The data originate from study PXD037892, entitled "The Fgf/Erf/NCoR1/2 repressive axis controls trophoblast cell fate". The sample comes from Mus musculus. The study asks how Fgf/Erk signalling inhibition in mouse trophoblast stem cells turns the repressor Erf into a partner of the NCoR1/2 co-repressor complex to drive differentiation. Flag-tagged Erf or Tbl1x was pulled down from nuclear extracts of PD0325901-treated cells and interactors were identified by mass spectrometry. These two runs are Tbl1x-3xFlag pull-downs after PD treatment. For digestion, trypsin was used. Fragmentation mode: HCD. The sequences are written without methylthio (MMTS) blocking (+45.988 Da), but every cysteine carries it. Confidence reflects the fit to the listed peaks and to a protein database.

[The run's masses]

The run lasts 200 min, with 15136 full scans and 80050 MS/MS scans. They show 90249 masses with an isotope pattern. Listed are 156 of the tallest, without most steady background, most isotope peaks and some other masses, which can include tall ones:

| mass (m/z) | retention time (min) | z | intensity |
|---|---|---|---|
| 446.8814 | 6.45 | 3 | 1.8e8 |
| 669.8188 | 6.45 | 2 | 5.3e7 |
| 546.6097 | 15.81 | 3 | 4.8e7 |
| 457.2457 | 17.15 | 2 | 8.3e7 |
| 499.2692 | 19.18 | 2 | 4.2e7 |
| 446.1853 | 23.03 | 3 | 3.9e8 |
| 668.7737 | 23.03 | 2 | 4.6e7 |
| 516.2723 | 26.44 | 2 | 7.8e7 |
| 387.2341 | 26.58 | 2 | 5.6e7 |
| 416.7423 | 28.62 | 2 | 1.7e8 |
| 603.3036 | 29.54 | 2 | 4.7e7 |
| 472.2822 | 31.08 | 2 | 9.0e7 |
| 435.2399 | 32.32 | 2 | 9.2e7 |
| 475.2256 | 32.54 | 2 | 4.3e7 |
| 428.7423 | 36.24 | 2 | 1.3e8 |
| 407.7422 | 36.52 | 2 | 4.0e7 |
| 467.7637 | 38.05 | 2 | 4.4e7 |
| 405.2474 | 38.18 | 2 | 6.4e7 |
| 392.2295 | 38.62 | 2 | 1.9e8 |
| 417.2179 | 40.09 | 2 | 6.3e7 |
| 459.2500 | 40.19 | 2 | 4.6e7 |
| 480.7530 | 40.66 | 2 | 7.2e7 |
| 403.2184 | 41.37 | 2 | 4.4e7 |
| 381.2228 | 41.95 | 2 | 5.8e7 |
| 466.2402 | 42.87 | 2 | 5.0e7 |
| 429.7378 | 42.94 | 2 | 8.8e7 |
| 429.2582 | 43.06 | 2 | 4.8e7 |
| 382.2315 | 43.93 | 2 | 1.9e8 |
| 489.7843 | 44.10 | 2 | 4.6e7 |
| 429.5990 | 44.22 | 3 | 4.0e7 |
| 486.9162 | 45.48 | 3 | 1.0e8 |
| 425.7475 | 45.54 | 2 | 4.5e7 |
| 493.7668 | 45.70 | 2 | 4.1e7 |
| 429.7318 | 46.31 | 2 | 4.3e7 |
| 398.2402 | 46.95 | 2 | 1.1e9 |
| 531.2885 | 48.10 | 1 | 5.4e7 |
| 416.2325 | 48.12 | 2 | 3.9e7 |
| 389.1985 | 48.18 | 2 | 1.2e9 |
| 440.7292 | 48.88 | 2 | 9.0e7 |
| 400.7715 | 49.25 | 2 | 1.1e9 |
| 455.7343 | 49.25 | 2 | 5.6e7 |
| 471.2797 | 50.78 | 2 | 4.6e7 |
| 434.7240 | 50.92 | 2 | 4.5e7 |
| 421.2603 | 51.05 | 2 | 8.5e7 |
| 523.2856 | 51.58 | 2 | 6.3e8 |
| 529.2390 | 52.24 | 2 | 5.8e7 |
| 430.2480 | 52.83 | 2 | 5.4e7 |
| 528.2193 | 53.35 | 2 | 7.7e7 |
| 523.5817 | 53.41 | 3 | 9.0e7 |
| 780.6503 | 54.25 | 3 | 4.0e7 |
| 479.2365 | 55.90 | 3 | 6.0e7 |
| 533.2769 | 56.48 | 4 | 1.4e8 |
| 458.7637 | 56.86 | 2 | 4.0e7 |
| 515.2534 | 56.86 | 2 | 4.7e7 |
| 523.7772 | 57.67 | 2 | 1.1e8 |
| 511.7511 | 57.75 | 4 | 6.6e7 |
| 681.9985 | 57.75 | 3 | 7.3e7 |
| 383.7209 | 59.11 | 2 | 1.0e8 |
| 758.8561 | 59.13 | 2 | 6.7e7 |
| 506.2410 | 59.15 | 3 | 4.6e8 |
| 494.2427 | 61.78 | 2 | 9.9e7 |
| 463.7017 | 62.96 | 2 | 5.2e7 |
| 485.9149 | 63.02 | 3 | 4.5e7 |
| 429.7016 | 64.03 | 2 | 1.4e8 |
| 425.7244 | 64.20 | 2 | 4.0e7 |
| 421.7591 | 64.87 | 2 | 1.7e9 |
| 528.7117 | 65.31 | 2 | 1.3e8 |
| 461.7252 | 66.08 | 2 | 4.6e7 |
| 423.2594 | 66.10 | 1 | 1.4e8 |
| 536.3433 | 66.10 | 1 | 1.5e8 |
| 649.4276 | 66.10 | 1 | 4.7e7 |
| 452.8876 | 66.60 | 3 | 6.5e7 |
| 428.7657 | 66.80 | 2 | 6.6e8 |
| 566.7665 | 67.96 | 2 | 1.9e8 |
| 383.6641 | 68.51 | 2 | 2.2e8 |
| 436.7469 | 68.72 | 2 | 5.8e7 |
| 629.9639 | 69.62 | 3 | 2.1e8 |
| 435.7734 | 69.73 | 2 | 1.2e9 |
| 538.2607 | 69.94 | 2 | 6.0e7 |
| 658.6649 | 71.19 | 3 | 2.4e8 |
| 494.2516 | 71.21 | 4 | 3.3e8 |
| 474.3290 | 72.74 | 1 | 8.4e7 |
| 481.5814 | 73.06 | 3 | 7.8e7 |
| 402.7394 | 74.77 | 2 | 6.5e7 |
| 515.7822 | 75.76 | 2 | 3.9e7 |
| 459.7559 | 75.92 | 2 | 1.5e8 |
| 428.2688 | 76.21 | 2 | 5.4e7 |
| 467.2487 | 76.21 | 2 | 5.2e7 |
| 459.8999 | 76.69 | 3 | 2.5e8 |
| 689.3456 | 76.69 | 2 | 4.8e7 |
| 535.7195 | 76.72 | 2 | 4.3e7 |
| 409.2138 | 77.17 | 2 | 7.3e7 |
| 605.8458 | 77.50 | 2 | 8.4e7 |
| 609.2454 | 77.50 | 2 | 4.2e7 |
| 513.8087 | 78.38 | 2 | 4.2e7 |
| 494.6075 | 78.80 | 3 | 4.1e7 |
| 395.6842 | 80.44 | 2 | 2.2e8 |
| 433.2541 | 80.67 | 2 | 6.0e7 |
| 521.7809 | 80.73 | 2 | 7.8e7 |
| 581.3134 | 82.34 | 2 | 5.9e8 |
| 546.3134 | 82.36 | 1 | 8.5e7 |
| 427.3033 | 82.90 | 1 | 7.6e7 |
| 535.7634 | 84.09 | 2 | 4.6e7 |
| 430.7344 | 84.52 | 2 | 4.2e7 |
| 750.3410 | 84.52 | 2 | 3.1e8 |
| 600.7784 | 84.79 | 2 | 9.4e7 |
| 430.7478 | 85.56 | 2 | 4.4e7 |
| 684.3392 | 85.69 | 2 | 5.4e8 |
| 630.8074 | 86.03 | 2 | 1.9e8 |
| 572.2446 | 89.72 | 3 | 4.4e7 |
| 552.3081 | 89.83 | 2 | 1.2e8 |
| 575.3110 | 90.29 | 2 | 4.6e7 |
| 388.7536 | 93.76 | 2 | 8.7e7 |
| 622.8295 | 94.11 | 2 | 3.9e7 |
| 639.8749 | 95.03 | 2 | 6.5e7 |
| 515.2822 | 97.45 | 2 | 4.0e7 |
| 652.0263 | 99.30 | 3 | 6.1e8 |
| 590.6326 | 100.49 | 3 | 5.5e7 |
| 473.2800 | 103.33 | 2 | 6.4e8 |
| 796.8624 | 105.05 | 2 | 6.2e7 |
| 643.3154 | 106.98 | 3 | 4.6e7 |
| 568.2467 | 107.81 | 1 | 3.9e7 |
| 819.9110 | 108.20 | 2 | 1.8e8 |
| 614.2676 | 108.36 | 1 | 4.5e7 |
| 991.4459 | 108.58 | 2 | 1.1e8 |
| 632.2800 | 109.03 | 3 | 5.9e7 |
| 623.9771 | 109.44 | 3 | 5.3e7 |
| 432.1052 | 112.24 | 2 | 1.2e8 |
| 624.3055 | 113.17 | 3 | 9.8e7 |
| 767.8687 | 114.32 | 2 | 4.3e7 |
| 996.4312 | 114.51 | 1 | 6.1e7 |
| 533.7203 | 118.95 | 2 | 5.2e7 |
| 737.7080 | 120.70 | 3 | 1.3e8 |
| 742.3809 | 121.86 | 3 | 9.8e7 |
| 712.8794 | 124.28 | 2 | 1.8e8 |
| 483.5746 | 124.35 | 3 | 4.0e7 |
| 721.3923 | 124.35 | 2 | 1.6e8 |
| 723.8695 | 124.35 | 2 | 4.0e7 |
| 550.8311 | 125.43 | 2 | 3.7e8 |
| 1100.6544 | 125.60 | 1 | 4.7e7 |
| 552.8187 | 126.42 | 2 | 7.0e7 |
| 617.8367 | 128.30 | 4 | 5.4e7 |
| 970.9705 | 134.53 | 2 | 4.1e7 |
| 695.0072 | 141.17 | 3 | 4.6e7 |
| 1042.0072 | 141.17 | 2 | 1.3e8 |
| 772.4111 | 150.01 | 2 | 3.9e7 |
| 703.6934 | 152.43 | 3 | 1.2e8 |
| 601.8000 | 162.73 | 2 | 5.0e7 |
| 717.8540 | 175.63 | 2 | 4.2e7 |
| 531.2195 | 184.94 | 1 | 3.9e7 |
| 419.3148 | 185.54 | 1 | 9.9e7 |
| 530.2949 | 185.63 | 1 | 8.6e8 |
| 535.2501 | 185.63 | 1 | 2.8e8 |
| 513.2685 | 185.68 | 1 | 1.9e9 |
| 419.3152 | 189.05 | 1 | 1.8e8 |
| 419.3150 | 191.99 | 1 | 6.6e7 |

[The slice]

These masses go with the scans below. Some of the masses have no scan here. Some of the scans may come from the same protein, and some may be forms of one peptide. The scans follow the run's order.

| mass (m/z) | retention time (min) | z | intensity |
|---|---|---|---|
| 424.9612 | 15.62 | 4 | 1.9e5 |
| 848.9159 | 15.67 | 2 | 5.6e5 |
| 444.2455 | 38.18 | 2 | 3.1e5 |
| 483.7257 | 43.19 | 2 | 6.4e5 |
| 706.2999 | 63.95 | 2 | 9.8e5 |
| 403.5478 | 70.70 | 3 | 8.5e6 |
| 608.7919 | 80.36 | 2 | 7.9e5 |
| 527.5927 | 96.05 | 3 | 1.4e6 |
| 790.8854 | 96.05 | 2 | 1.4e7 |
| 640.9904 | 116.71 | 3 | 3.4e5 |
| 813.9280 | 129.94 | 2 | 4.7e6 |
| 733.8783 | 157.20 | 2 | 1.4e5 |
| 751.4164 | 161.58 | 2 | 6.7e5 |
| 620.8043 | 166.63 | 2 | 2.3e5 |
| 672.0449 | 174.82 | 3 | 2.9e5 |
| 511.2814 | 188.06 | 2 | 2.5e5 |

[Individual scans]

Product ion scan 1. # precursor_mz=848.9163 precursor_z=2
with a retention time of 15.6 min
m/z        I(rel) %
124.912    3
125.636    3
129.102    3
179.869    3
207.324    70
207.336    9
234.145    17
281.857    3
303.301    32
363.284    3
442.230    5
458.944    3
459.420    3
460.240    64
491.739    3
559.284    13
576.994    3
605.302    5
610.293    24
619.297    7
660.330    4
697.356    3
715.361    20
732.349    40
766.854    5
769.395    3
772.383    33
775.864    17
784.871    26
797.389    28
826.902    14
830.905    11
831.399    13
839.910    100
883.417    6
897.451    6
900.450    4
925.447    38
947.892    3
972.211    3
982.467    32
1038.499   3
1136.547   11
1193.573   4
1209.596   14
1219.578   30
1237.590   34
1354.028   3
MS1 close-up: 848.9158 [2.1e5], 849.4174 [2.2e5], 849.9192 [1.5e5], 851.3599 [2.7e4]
Likeliest peptide: RVSSETHQGPGTPESK - 99%
What each peak is: 129.102 [y1-H2O]; 234.145 [y2]; 442.230 [y4-H2O]; 460.240 [y4]; 491.739 [b9^2]; 559.284 [b5]; 610.293 [b12-H2O^2]; 619.297 [b12^2]; 660.330 [b6]; 697.356 [y7-H2O]; 715.361 [y7]; 732.349 [b14^2]; 766.854 [b15-H2O^2]; 769.395 [a7]; 772.383 [y8]; 775.864 [b15^2]; 797.389 [b7]; 839.910 [p-H2O^2]; 883.417 [y9-NH3]; 897.451 [a8]; 900.450 [y9]; 925.447 [b8]; 982.467 [b9]; 1136.547 [b11]; 1209.596 [a12]; 1219.578 [b12-H2O]; 1237.590 [b12]

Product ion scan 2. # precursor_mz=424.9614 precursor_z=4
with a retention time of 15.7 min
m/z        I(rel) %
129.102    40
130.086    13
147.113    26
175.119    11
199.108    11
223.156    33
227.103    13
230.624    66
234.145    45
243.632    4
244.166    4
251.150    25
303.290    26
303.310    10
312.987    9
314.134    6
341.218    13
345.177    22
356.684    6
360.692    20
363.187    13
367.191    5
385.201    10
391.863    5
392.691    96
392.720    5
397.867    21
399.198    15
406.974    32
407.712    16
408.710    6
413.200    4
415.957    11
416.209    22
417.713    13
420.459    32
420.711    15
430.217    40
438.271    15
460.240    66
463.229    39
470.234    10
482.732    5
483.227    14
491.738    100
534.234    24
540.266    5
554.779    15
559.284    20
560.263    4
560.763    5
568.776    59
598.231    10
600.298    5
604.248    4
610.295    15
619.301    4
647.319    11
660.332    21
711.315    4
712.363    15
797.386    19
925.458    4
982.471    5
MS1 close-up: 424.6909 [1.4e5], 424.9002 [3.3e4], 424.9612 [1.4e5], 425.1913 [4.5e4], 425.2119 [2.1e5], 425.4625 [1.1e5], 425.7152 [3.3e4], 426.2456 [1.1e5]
Same neutral mass as scan 1, in a different charge state and at about the same time. The peaks in common include scan 1's b5, b6, b7, b9, b9^2, b12^2, y2 and y4.
Likeliest peptide: RVSSETHQGPGTPESK - 99%
What each peak is: 129.102 [y1-H2O]; 130.086 [y1-NH3]; 147.113 [y1]; 199.108 [int. TP]; 227.103 [int. PE]; 230.624 [y4^2]; 234.145 [y2]; 314.134 [int. PES]; 345.177 [y3-H2O]; 363.187 [y3]; 399.198 [b7^2]; 413.200 [b12^3]; 420.459 [p-H2O^4]; 420.711 [p-H2O^4 isotope]; 460.240 [y4]; 463.229 [b8^2]; 482.732 [b9-H2O^2]; 483.227 [b9-NH3^2]; 491.738 [b9^2]; 540.266 [b10^2]; 559.284 [b5]; 560.263 [b11-NH3^2]; 560.763 [b11-NH3^2 isotope]; 568.776 [b11^2]; 600.298 [y6-H2O]; 610.295 [b12-H2O^2]; 619.301 [b12^2]; 660.332 [b6]; 797.386 [b7]; 982.471 [b9]

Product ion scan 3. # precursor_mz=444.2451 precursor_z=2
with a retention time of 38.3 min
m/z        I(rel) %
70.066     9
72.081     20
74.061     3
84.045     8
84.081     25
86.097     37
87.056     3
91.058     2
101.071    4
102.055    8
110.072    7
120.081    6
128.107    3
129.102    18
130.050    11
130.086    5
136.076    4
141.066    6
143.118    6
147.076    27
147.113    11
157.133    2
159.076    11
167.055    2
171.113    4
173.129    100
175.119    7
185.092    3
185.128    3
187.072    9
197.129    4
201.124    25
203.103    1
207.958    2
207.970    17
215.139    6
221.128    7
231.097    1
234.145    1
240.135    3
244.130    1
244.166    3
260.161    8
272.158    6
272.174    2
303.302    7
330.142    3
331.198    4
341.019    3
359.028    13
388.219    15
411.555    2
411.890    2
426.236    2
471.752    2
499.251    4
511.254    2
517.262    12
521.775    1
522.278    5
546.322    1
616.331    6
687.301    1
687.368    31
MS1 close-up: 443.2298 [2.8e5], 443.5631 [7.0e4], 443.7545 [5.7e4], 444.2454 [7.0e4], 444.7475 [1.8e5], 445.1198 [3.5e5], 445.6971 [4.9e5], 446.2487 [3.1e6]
Likeliest peptide: TVATSPSPK - 60%; or another sequence or form - 40%
What each peak is: 70.066 [immonium P]; 72.081 [immonium V]; 74.061 [a1]; 84.081 [immonium K-NH3]; 129.102 [y1-H2O]; 130.086 [y1-NH3]; 147.113 [y1]; 173.129 [a2]; 201.124 [b2]; 244.166 [y2]; 272.158 [b3]; 331.198 [y3]; 616.331 [y6]; 687.368 [y7]

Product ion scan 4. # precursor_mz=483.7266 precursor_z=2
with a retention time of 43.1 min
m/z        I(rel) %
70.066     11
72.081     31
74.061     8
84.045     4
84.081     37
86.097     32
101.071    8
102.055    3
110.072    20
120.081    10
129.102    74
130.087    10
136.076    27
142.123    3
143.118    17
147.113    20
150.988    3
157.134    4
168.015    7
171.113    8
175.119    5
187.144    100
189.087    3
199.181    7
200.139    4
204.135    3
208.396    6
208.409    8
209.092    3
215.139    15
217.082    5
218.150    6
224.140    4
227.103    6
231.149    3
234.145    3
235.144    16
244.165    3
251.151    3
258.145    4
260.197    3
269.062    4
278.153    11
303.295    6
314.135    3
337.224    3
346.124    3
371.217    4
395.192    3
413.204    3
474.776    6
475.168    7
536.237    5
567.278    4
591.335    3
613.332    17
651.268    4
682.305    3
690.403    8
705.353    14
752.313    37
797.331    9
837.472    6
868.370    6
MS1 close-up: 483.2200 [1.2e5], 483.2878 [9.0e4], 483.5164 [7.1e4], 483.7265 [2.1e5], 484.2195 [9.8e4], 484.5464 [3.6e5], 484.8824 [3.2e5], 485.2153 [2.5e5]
Likeliest peptide: TITDEEMK - 99%
What each peak is: 74.061 [a1]; 84.045 [immonium E-H2O]; 84.081 [immonium K-NH3]; 86.097 [immonium L/I]; 102.055 [immonium E]; 129.102 [y1-H2O]; 130.087 [y1-NH3]; 147.113 [y1]; 187.144 [a2]; 215.139 [b2]; 278.153 [y2]; 346.124 [int. TDE]; 413.204 [b4-H2O]; 475.168 [int. TDEE]; 536.237 [y4]; 651.268 [y5]; 752.313 [y6]

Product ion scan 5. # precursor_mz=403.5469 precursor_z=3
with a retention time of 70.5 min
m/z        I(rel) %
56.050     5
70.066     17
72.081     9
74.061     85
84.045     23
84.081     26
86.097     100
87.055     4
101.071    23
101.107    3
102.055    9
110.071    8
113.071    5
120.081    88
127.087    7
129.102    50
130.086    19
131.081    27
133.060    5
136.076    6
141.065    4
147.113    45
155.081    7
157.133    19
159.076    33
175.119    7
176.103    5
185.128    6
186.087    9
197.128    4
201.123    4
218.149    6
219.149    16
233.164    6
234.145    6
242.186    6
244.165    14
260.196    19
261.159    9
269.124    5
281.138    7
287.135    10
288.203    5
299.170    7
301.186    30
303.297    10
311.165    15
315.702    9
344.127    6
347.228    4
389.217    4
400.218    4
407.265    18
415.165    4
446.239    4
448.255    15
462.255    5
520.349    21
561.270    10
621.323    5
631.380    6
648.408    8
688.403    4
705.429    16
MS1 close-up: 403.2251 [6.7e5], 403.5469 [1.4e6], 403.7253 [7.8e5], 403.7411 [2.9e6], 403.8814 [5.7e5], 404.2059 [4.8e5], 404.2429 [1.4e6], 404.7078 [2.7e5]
Likeliest peptide: LMEFNSLINK - 30%; or NATRESTSTLK isolated at M+1 - 5%; or another sequence or form - 65%
Another sequence also explains some of the peaks.
What each peak is, assuming the first: 74.061 [y1^2]; 84.045 [immonium E-H2O]; 84.081 [immonium K-NH3]; 86.097 [immonium L/I]; 87.055 [immonium N]; 101.107 [immonium K]; 102.055 [immonium E]; 120.081 [immonium F]; 129.102 [y1-H2O]; 130.086 [y1-NH3]; 131.081 [y2^2]; 147.113 [y1]; 201.123 [int. SL]; 244.165 [y4^2]; 261.159 [y2]; 688.403 [y6]
Likely co-fragmented peptide: TGQLFLK, 2+, precursor 403.74. Ions: 159.076 [b2]; 260.196 [y2]; 287.135 [b3]; 400.218 [b4]; 407.265 [y3]; 520.349 [y4]; 648.408 [y5]; 705.429 [y6]

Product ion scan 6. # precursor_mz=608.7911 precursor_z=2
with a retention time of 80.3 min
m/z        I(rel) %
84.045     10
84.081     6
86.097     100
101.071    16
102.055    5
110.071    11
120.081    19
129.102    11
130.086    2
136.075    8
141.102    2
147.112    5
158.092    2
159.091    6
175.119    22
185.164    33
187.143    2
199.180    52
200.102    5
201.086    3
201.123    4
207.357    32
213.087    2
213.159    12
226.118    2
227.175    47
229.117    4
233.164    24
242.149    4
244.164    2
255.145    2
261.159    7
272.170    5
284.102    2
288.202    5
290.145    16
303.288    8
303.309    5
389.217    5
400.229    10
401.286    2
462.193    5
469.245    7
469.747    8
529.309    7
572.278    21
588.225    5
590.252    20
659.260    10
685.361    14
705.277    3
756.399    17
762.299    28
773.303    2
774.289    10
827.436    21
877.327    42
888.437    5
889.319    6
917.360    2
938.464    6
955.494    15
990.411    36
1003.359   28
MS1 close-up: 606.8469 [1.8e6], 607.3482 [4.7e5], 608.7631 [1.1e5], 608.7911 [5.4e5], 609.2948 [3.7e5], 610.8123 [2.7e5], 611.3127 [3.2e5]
Likeliest peptide: LLIDGDGAGDDR - 99%
What each peak is: 86.097 [immonium L/I]; 158.092 [y1-NH3]; 175.119 [y1]; 199.180 [a2]; 201.123 [int. ID-CO]; 227.175 [b2]; 229.117 [int. ID]; 290.145 [y2]; 462.193 [y4]; 590.252 [y6]; 705.277 [y7]; 762.299 [y8]; 877.327 [y9]; 990.411 [y10]

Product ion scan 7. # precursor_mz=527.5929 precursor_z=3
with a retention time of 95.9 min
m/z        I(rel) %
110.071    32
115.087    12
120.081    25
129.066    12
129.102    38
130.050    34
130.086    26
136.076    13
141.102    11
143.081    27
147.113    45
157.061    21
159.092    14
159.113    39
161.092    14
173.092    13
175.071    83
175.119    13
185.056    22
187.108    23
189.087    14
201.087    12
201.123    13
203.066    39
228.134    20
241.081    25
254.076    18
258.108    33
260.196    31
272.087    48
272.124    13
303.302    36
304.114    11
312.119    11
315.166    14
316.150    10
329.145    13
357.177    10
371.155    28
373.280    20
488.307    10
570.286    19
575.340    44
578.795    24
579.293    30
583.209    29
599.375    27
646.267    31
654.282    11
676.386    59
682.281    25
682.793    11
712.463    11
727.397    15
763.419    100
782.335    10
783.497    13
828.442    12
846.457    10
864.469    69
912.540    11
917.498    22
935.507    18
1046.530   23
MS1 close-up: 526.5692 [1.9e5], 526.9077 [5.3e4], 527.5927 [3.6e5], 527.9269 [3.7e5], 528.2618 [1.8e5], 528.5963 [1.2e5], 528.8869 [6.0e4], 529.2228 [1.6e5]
Likeliest peptide: DSSVQEATSTSDILK - 99%
What each peak is: 129.102 [y1-H2O]; 130.086 [y1-NH3]; 147.113 [y1]; 159.113 [int. SV-CO]; 161.092 [int. TS-CO]; 173.092 [int. AT]; 175.071 [a2]; 185.056 [b2-H2O]; 187.108 [int. SV]; 189.087 [int. TS]; 201.087 [int. EA]; 203.066 [b2]; 228.134 [int. VQ]; 258.108 [int. QE]; 260.196 [y2]; 272.087 [b3-H2O]; 304.114 [int. TSD]; 315.166 [int. SVQ]; 316.150 [int. SDI]; 329.145 [int. QEA]; 357.177 [int. VQE]; 371.155 [b4-H2O]; 373.280 [y3]; 488.307 [y4]; 575.340 [y5]; 646.267 [b6]; 676.386 [y6]; 763.419 [y7]; 846.457 [y8-H2O]; 864.469 [y8]; 917.498 [y9-H2O]; 935.507 [y9]; 1046.530 [y10-H2O]

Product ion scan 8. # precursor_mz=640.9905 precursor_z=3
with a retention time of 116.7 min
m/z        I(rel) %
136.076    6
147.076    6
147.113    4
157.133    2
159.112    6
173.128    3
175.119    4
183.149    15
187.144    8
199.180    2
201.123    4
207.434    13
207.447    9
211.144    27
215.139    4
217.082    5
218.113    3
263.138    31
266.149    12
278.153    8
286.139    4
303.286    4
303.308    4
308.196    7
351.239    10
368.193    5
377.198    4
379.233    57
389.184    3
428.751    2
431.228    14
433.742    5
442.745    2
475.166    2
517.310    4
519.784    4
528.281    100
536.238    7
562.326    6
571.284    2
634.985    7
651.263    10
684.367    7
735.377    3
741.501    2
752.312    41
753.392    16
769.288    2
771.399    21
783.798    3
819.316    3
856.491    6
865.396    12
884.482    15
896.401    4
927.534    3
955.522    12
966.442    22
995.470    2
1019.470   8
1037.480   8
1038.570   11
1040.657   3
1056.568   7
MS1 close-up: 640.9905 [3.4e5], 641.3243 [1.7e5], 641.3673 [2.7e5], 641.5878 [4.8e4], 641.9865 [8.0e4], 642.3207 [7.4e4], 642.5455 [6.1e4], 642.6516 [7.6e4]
Relative to scan 4, the neutral mass is about 954.51 Da heavier. Shared peaks include scan 4's y1, y2, y4, y5 and y6.
Likeliest peptide: ESRPTLSLATITDEEMK - 99%
What each peak is: 147.113 [y1]; 217.082 [b2]; 278.153 [y2]; 377.198 [b7-H2O^2]; 389.184 [y3-H2O]; 433.742 [b8-H2O^2]; 442.745 [b8^2]; 475.166 [int. TDEE]; 519.784 [b10-H2O^2]; 536.238 [y4]; 571.284 [b5]; 634.985 [p-H2O^3]; 651.263 [y5]; 684.367 [b6]; 752.312 [y6]; 753.392 [b7-H2O]; 771.399 [b7]; 856.491 [a8]; 865.396 [y7]; 884.482 [b8]; 955.522 [b9]; 966.442 [y8]; 1019.470 [y9-H2O]; 1037.480 [y9]; 1056.568 [b10]

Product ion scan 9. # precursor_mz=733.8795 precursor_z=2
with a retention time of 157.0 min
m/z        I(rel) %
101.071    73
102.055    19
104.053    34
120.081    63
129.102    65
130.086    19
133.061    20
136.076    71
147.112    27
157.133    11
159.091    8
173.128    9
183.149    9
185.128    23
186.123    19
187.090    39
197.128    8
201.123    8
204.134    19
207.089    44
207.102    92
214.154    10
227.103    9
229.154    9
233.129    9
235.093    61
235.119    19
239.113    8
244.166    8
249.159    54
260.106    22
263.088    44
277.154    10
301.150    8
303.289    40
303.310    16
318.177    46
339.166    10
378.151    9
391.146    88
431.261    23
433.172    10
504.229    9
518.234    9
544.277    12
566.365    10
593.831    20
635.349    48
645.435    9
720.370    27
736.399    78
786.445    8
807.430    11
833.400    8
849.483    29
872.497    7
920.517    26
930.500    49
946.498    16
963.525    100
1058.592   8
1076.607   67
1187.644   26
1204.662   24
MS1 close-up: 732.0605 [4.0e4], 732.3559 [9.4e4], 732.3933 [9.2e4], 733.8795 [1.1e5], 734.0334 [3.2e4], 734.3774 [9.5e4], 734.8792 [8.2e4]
Likeliest peptide: MMQINLTGFLNGK - 99%
What each peak is: 101.071 [immonium Q]; 104.053 [immonium M]; 120.081 [immonium F]; 129.102 [y1-H2O]; 130.086 [y1-NH3]; 147.112 [y1]; 186.123 [y2-H2O]; 204.134 [y2]; 235.093 [a2]; 260.106 [int. MQ]; 263.088 [b2]; 301.150 [y3-NH3]; 318.177 [y3]; 391.146 [b3]; 431.261 [y4]; 504.229 [b4]; 593.831 [y11-H2O^2]; 635.349 [y6]; 736.399 [y7]; 849.483 [y8]; 946.498 [y9-NH3]; 963.525 [y9]; 1058.592 [y10-H2O]; 1076.607 [y10]; 1187.644 [y11-NH3]; 1204.662 [y11]

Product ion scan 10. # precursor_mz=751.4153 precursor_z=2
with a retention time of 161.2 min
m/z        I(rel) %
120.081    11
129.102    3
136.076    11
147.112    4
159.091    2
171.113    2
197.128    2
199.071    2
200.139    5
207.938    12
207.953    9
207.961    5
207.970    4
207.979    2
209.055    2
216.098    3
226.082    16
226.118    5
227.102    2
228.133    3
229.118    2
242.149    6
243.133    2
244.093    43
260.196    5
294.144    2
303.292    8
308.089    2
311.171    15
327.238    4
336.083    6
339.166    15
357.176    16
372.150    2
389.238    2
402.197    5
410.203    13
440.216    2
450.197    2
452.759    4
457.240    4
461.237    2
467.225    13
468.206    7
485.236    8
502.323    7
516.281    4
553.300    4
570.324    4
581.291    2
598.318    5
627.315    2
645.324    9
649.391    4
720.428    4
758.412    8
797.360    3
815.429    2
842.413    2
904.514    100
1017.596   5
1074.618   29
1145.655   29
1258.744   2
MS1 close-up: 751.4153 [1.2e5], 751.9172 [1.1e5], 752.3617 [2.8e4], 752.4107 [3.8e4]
Likeliest peptide: ENIAGIPSAFLELK - 99%
What each peak is: 120.081 [immonium F]; 129.102 [y1-H2O]; 147.112 [y1]; 171.113 [int. GI]; 200.139 [int. NI-CO]; 216.098 [a2]; 226.082 [b2-H2O]; 228.133 [int. NI]; 242.149 [int. IAG]; 243.133 [int. LE]; 244.093 [b2]; 260.196 [y2]; 339.166 [b3-H2O]; 357.176 [b3]; 389.238 [y3]; 410.203 [b4-H2O]; 452.759 [y8^2]; 457.240 [a5]; 461.237 [int. AFLE]; 467.225 [b5-H2O]; 468.206 [b5-NH3]; 485.236 [b5]; 502.323 [y4]; 516.281 [int. PSAFL]; 570.324 [a6]; 581.291 [b6-NH3]; 598.318 [b6]; 645.324 [int. PSAFLE]; 649.391 [y5]; 720.428 [y6]; 904.514 [y8]; 1017.596 [y9]; 1074.618 [y10]; 1145.655 [y11]; 1258.744 [y12]

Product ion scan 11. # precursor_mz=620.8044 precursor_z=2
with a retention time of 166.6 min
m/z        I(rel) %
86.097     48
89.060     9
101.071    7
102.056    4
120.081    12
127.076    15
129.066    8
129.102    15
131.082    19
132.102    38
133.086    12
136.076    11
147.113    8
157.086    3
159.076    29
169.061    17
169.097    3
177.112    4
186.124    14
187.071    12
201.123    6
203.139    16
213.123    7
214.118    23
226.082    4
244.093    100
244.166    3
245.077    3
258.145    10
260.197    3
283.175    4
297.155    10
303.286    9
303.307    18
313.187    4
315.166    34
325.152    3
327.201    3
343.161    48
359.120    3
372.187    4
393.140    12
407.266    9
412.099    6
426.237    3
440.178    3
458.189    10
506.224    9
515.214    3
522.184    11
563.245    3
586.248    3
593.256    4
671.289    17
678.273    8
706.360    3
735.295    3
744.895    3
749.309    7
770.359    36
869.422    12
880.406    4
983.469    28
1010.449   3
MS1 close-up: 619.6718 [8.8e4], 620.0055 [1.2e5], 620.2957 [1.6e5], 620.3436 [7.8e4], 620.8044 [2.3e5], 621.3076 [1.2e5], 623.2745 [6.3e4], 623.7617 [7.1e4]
Likeliest peptide: SAVNVVCDFLK - 99%
What each peak is: 86.097 [immonium L/I]; 120.081 [immonium F]; 129.102 [y1-H2O]; 131.082 [a2]; 147.113 [y1]; 159.076 [b2]; 258.145 [b3]; 260.197 [y2]; 313.187 [int. VNV]; 372.187 [b4]; 407.266 [y3]; 412.099 [int. CDF]; 671.289 [y5]; 770.359 [y6]; 869.422 [y7]; 983.469 [y8]

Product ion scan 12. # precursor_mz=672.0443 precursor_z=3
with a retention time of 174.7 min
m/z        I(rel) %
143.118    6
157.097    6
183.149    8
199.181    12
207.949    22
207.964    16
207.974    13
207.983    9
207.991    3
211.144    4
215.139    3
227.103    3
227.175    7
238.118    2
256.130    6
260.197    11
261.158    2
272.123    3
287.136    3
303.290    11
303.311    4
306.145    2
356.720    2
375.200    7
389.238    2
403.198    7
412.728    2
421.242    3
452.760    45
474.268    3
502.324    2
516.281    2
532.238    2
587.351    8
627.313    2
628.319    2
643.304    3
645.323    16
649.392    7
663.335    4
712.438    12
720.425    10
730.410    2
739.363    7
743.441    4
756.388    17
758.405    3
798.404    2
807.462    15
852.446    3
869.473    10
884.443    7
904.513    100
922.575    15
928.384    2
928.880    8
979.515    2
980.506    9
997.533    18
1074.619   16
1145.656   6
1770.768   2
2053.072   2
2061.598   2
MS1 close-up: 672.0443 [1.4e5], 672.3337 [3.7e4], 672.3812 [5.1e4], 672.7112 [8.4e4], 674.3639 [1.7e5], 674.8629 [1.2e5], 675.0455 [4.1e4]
Against scan 10, the neutral mass is about 512.30 Da heavier. Shared peaks include that scan's y3, y4, y5, y6, y8, y8^2, y10 and y11. Moved by the same mass: that scan's b2 to 756.388 (b7 here), b3 to 869.473 (b8 here), b5 to 997.533 (b10 here).
Likeliest peptide: LLSAQENIAGIPSAFLELK - 99%
What each peak is: 183.149 [int. IP-CO]; 199.181 [a2]; 211.144 [int. IP]; 227.175 [b2]; 238.118 [int. PSA-H2O]; 256.130 [int. PSA]; 260.197 [y2]; 261.158 [int. FL]; 287.136 [int. SAQ]; 306.145 [int. SAF]; 389.238 [y3]; 403.198 [int. PSAF]; 452.760 [y8^2]; 502.324 [y4]; 516.281 [int. PSAFL]; 645.323 [int. PSAFLE]; 649.392 [y5]; 720.425 [y6]; 739.363 [b7-NH3]; 756.388 [b7]; 807.462 [y7]; 852.446 [b8-NH3]; 869.473 [b8]; 904.513 [y8]; 979.515 [b10-H2O]; 980.506 [b10-NH3]; 997.533 [b10]; 1074.619 [y10]; 1145.656 [y11]

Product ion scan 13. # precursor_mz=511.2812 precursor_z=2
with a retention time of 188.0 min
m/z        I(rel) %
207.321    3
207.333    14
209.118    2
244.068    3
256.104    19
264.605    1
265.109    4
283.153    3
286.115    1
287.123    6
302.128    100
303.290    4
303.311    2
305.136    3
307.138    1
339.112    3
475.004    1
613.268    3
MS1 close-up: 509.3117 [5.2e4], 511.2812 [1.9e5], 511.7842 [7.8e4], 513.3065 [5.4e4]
Likeliest peptide: no confident match

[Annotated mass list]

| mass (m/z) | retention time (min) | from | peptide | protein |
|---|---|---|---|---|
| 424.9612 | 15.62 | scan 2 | RVSSETHQGPGTPESK | Numa1 |
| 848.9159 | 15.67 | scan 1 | RVSSETHQGPGTPESK | Numa1 |
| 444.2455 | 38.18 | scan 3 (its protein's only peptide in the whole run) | TVATSPSPK (uncertain) | Rubcnl, if the peptide is right (rests on one peptide) |
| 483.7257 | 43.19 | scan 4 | TITDEEMK | Numa1 |
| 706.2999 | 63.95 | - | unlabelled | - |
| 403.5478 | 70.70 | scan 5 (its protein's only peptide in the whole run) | LMEFNSLINK (only a guess) | Atr, if the peptide is right (rests on one peptide) |
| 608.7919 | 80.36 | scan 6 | LLIDGDGAGDDR | Thoc7 |
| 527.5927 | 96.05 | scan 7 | DSSVQEATSTSDILK | Srrm1 |
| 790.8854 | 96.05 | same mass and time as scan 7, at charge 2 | DSSVQEATSTSDILK | Srrm1 |
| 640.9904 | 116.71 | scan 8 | ESRPTLSLATITDEEMK | Numa1 |
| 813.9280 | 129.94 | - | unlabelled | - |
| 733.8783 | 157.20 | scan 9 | MMQINLTGFLNGK | Srrm1 |
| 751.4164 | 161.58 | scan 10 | ENIAGIPSAFLELK | Srrm1 |
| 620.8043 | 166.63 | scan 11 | SAVNVVCDFLK | Oas1a |
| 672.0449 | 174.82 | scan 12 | LLSAQENIAGIPSAFLELK | Srrm1 |
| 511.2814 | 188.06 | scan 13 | unlabelled | - |

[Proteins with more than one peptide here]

- Scans 1, 2, 4 and 8: 3 peptides of Nuclear mitotic apparatus protein 1 (Numa1, E9Q7G0). These scans cover residues 1923-1939 and 1971-1986 of its 2094 residues.
- Scans 7, 9, 10 and 12: 4 peptides of Serine/arginine repetitive matrix protein 1 (Srrm1, Q52KI8). These scans cover residues 84-96, 109-127 and 232-246 of its 946 residues.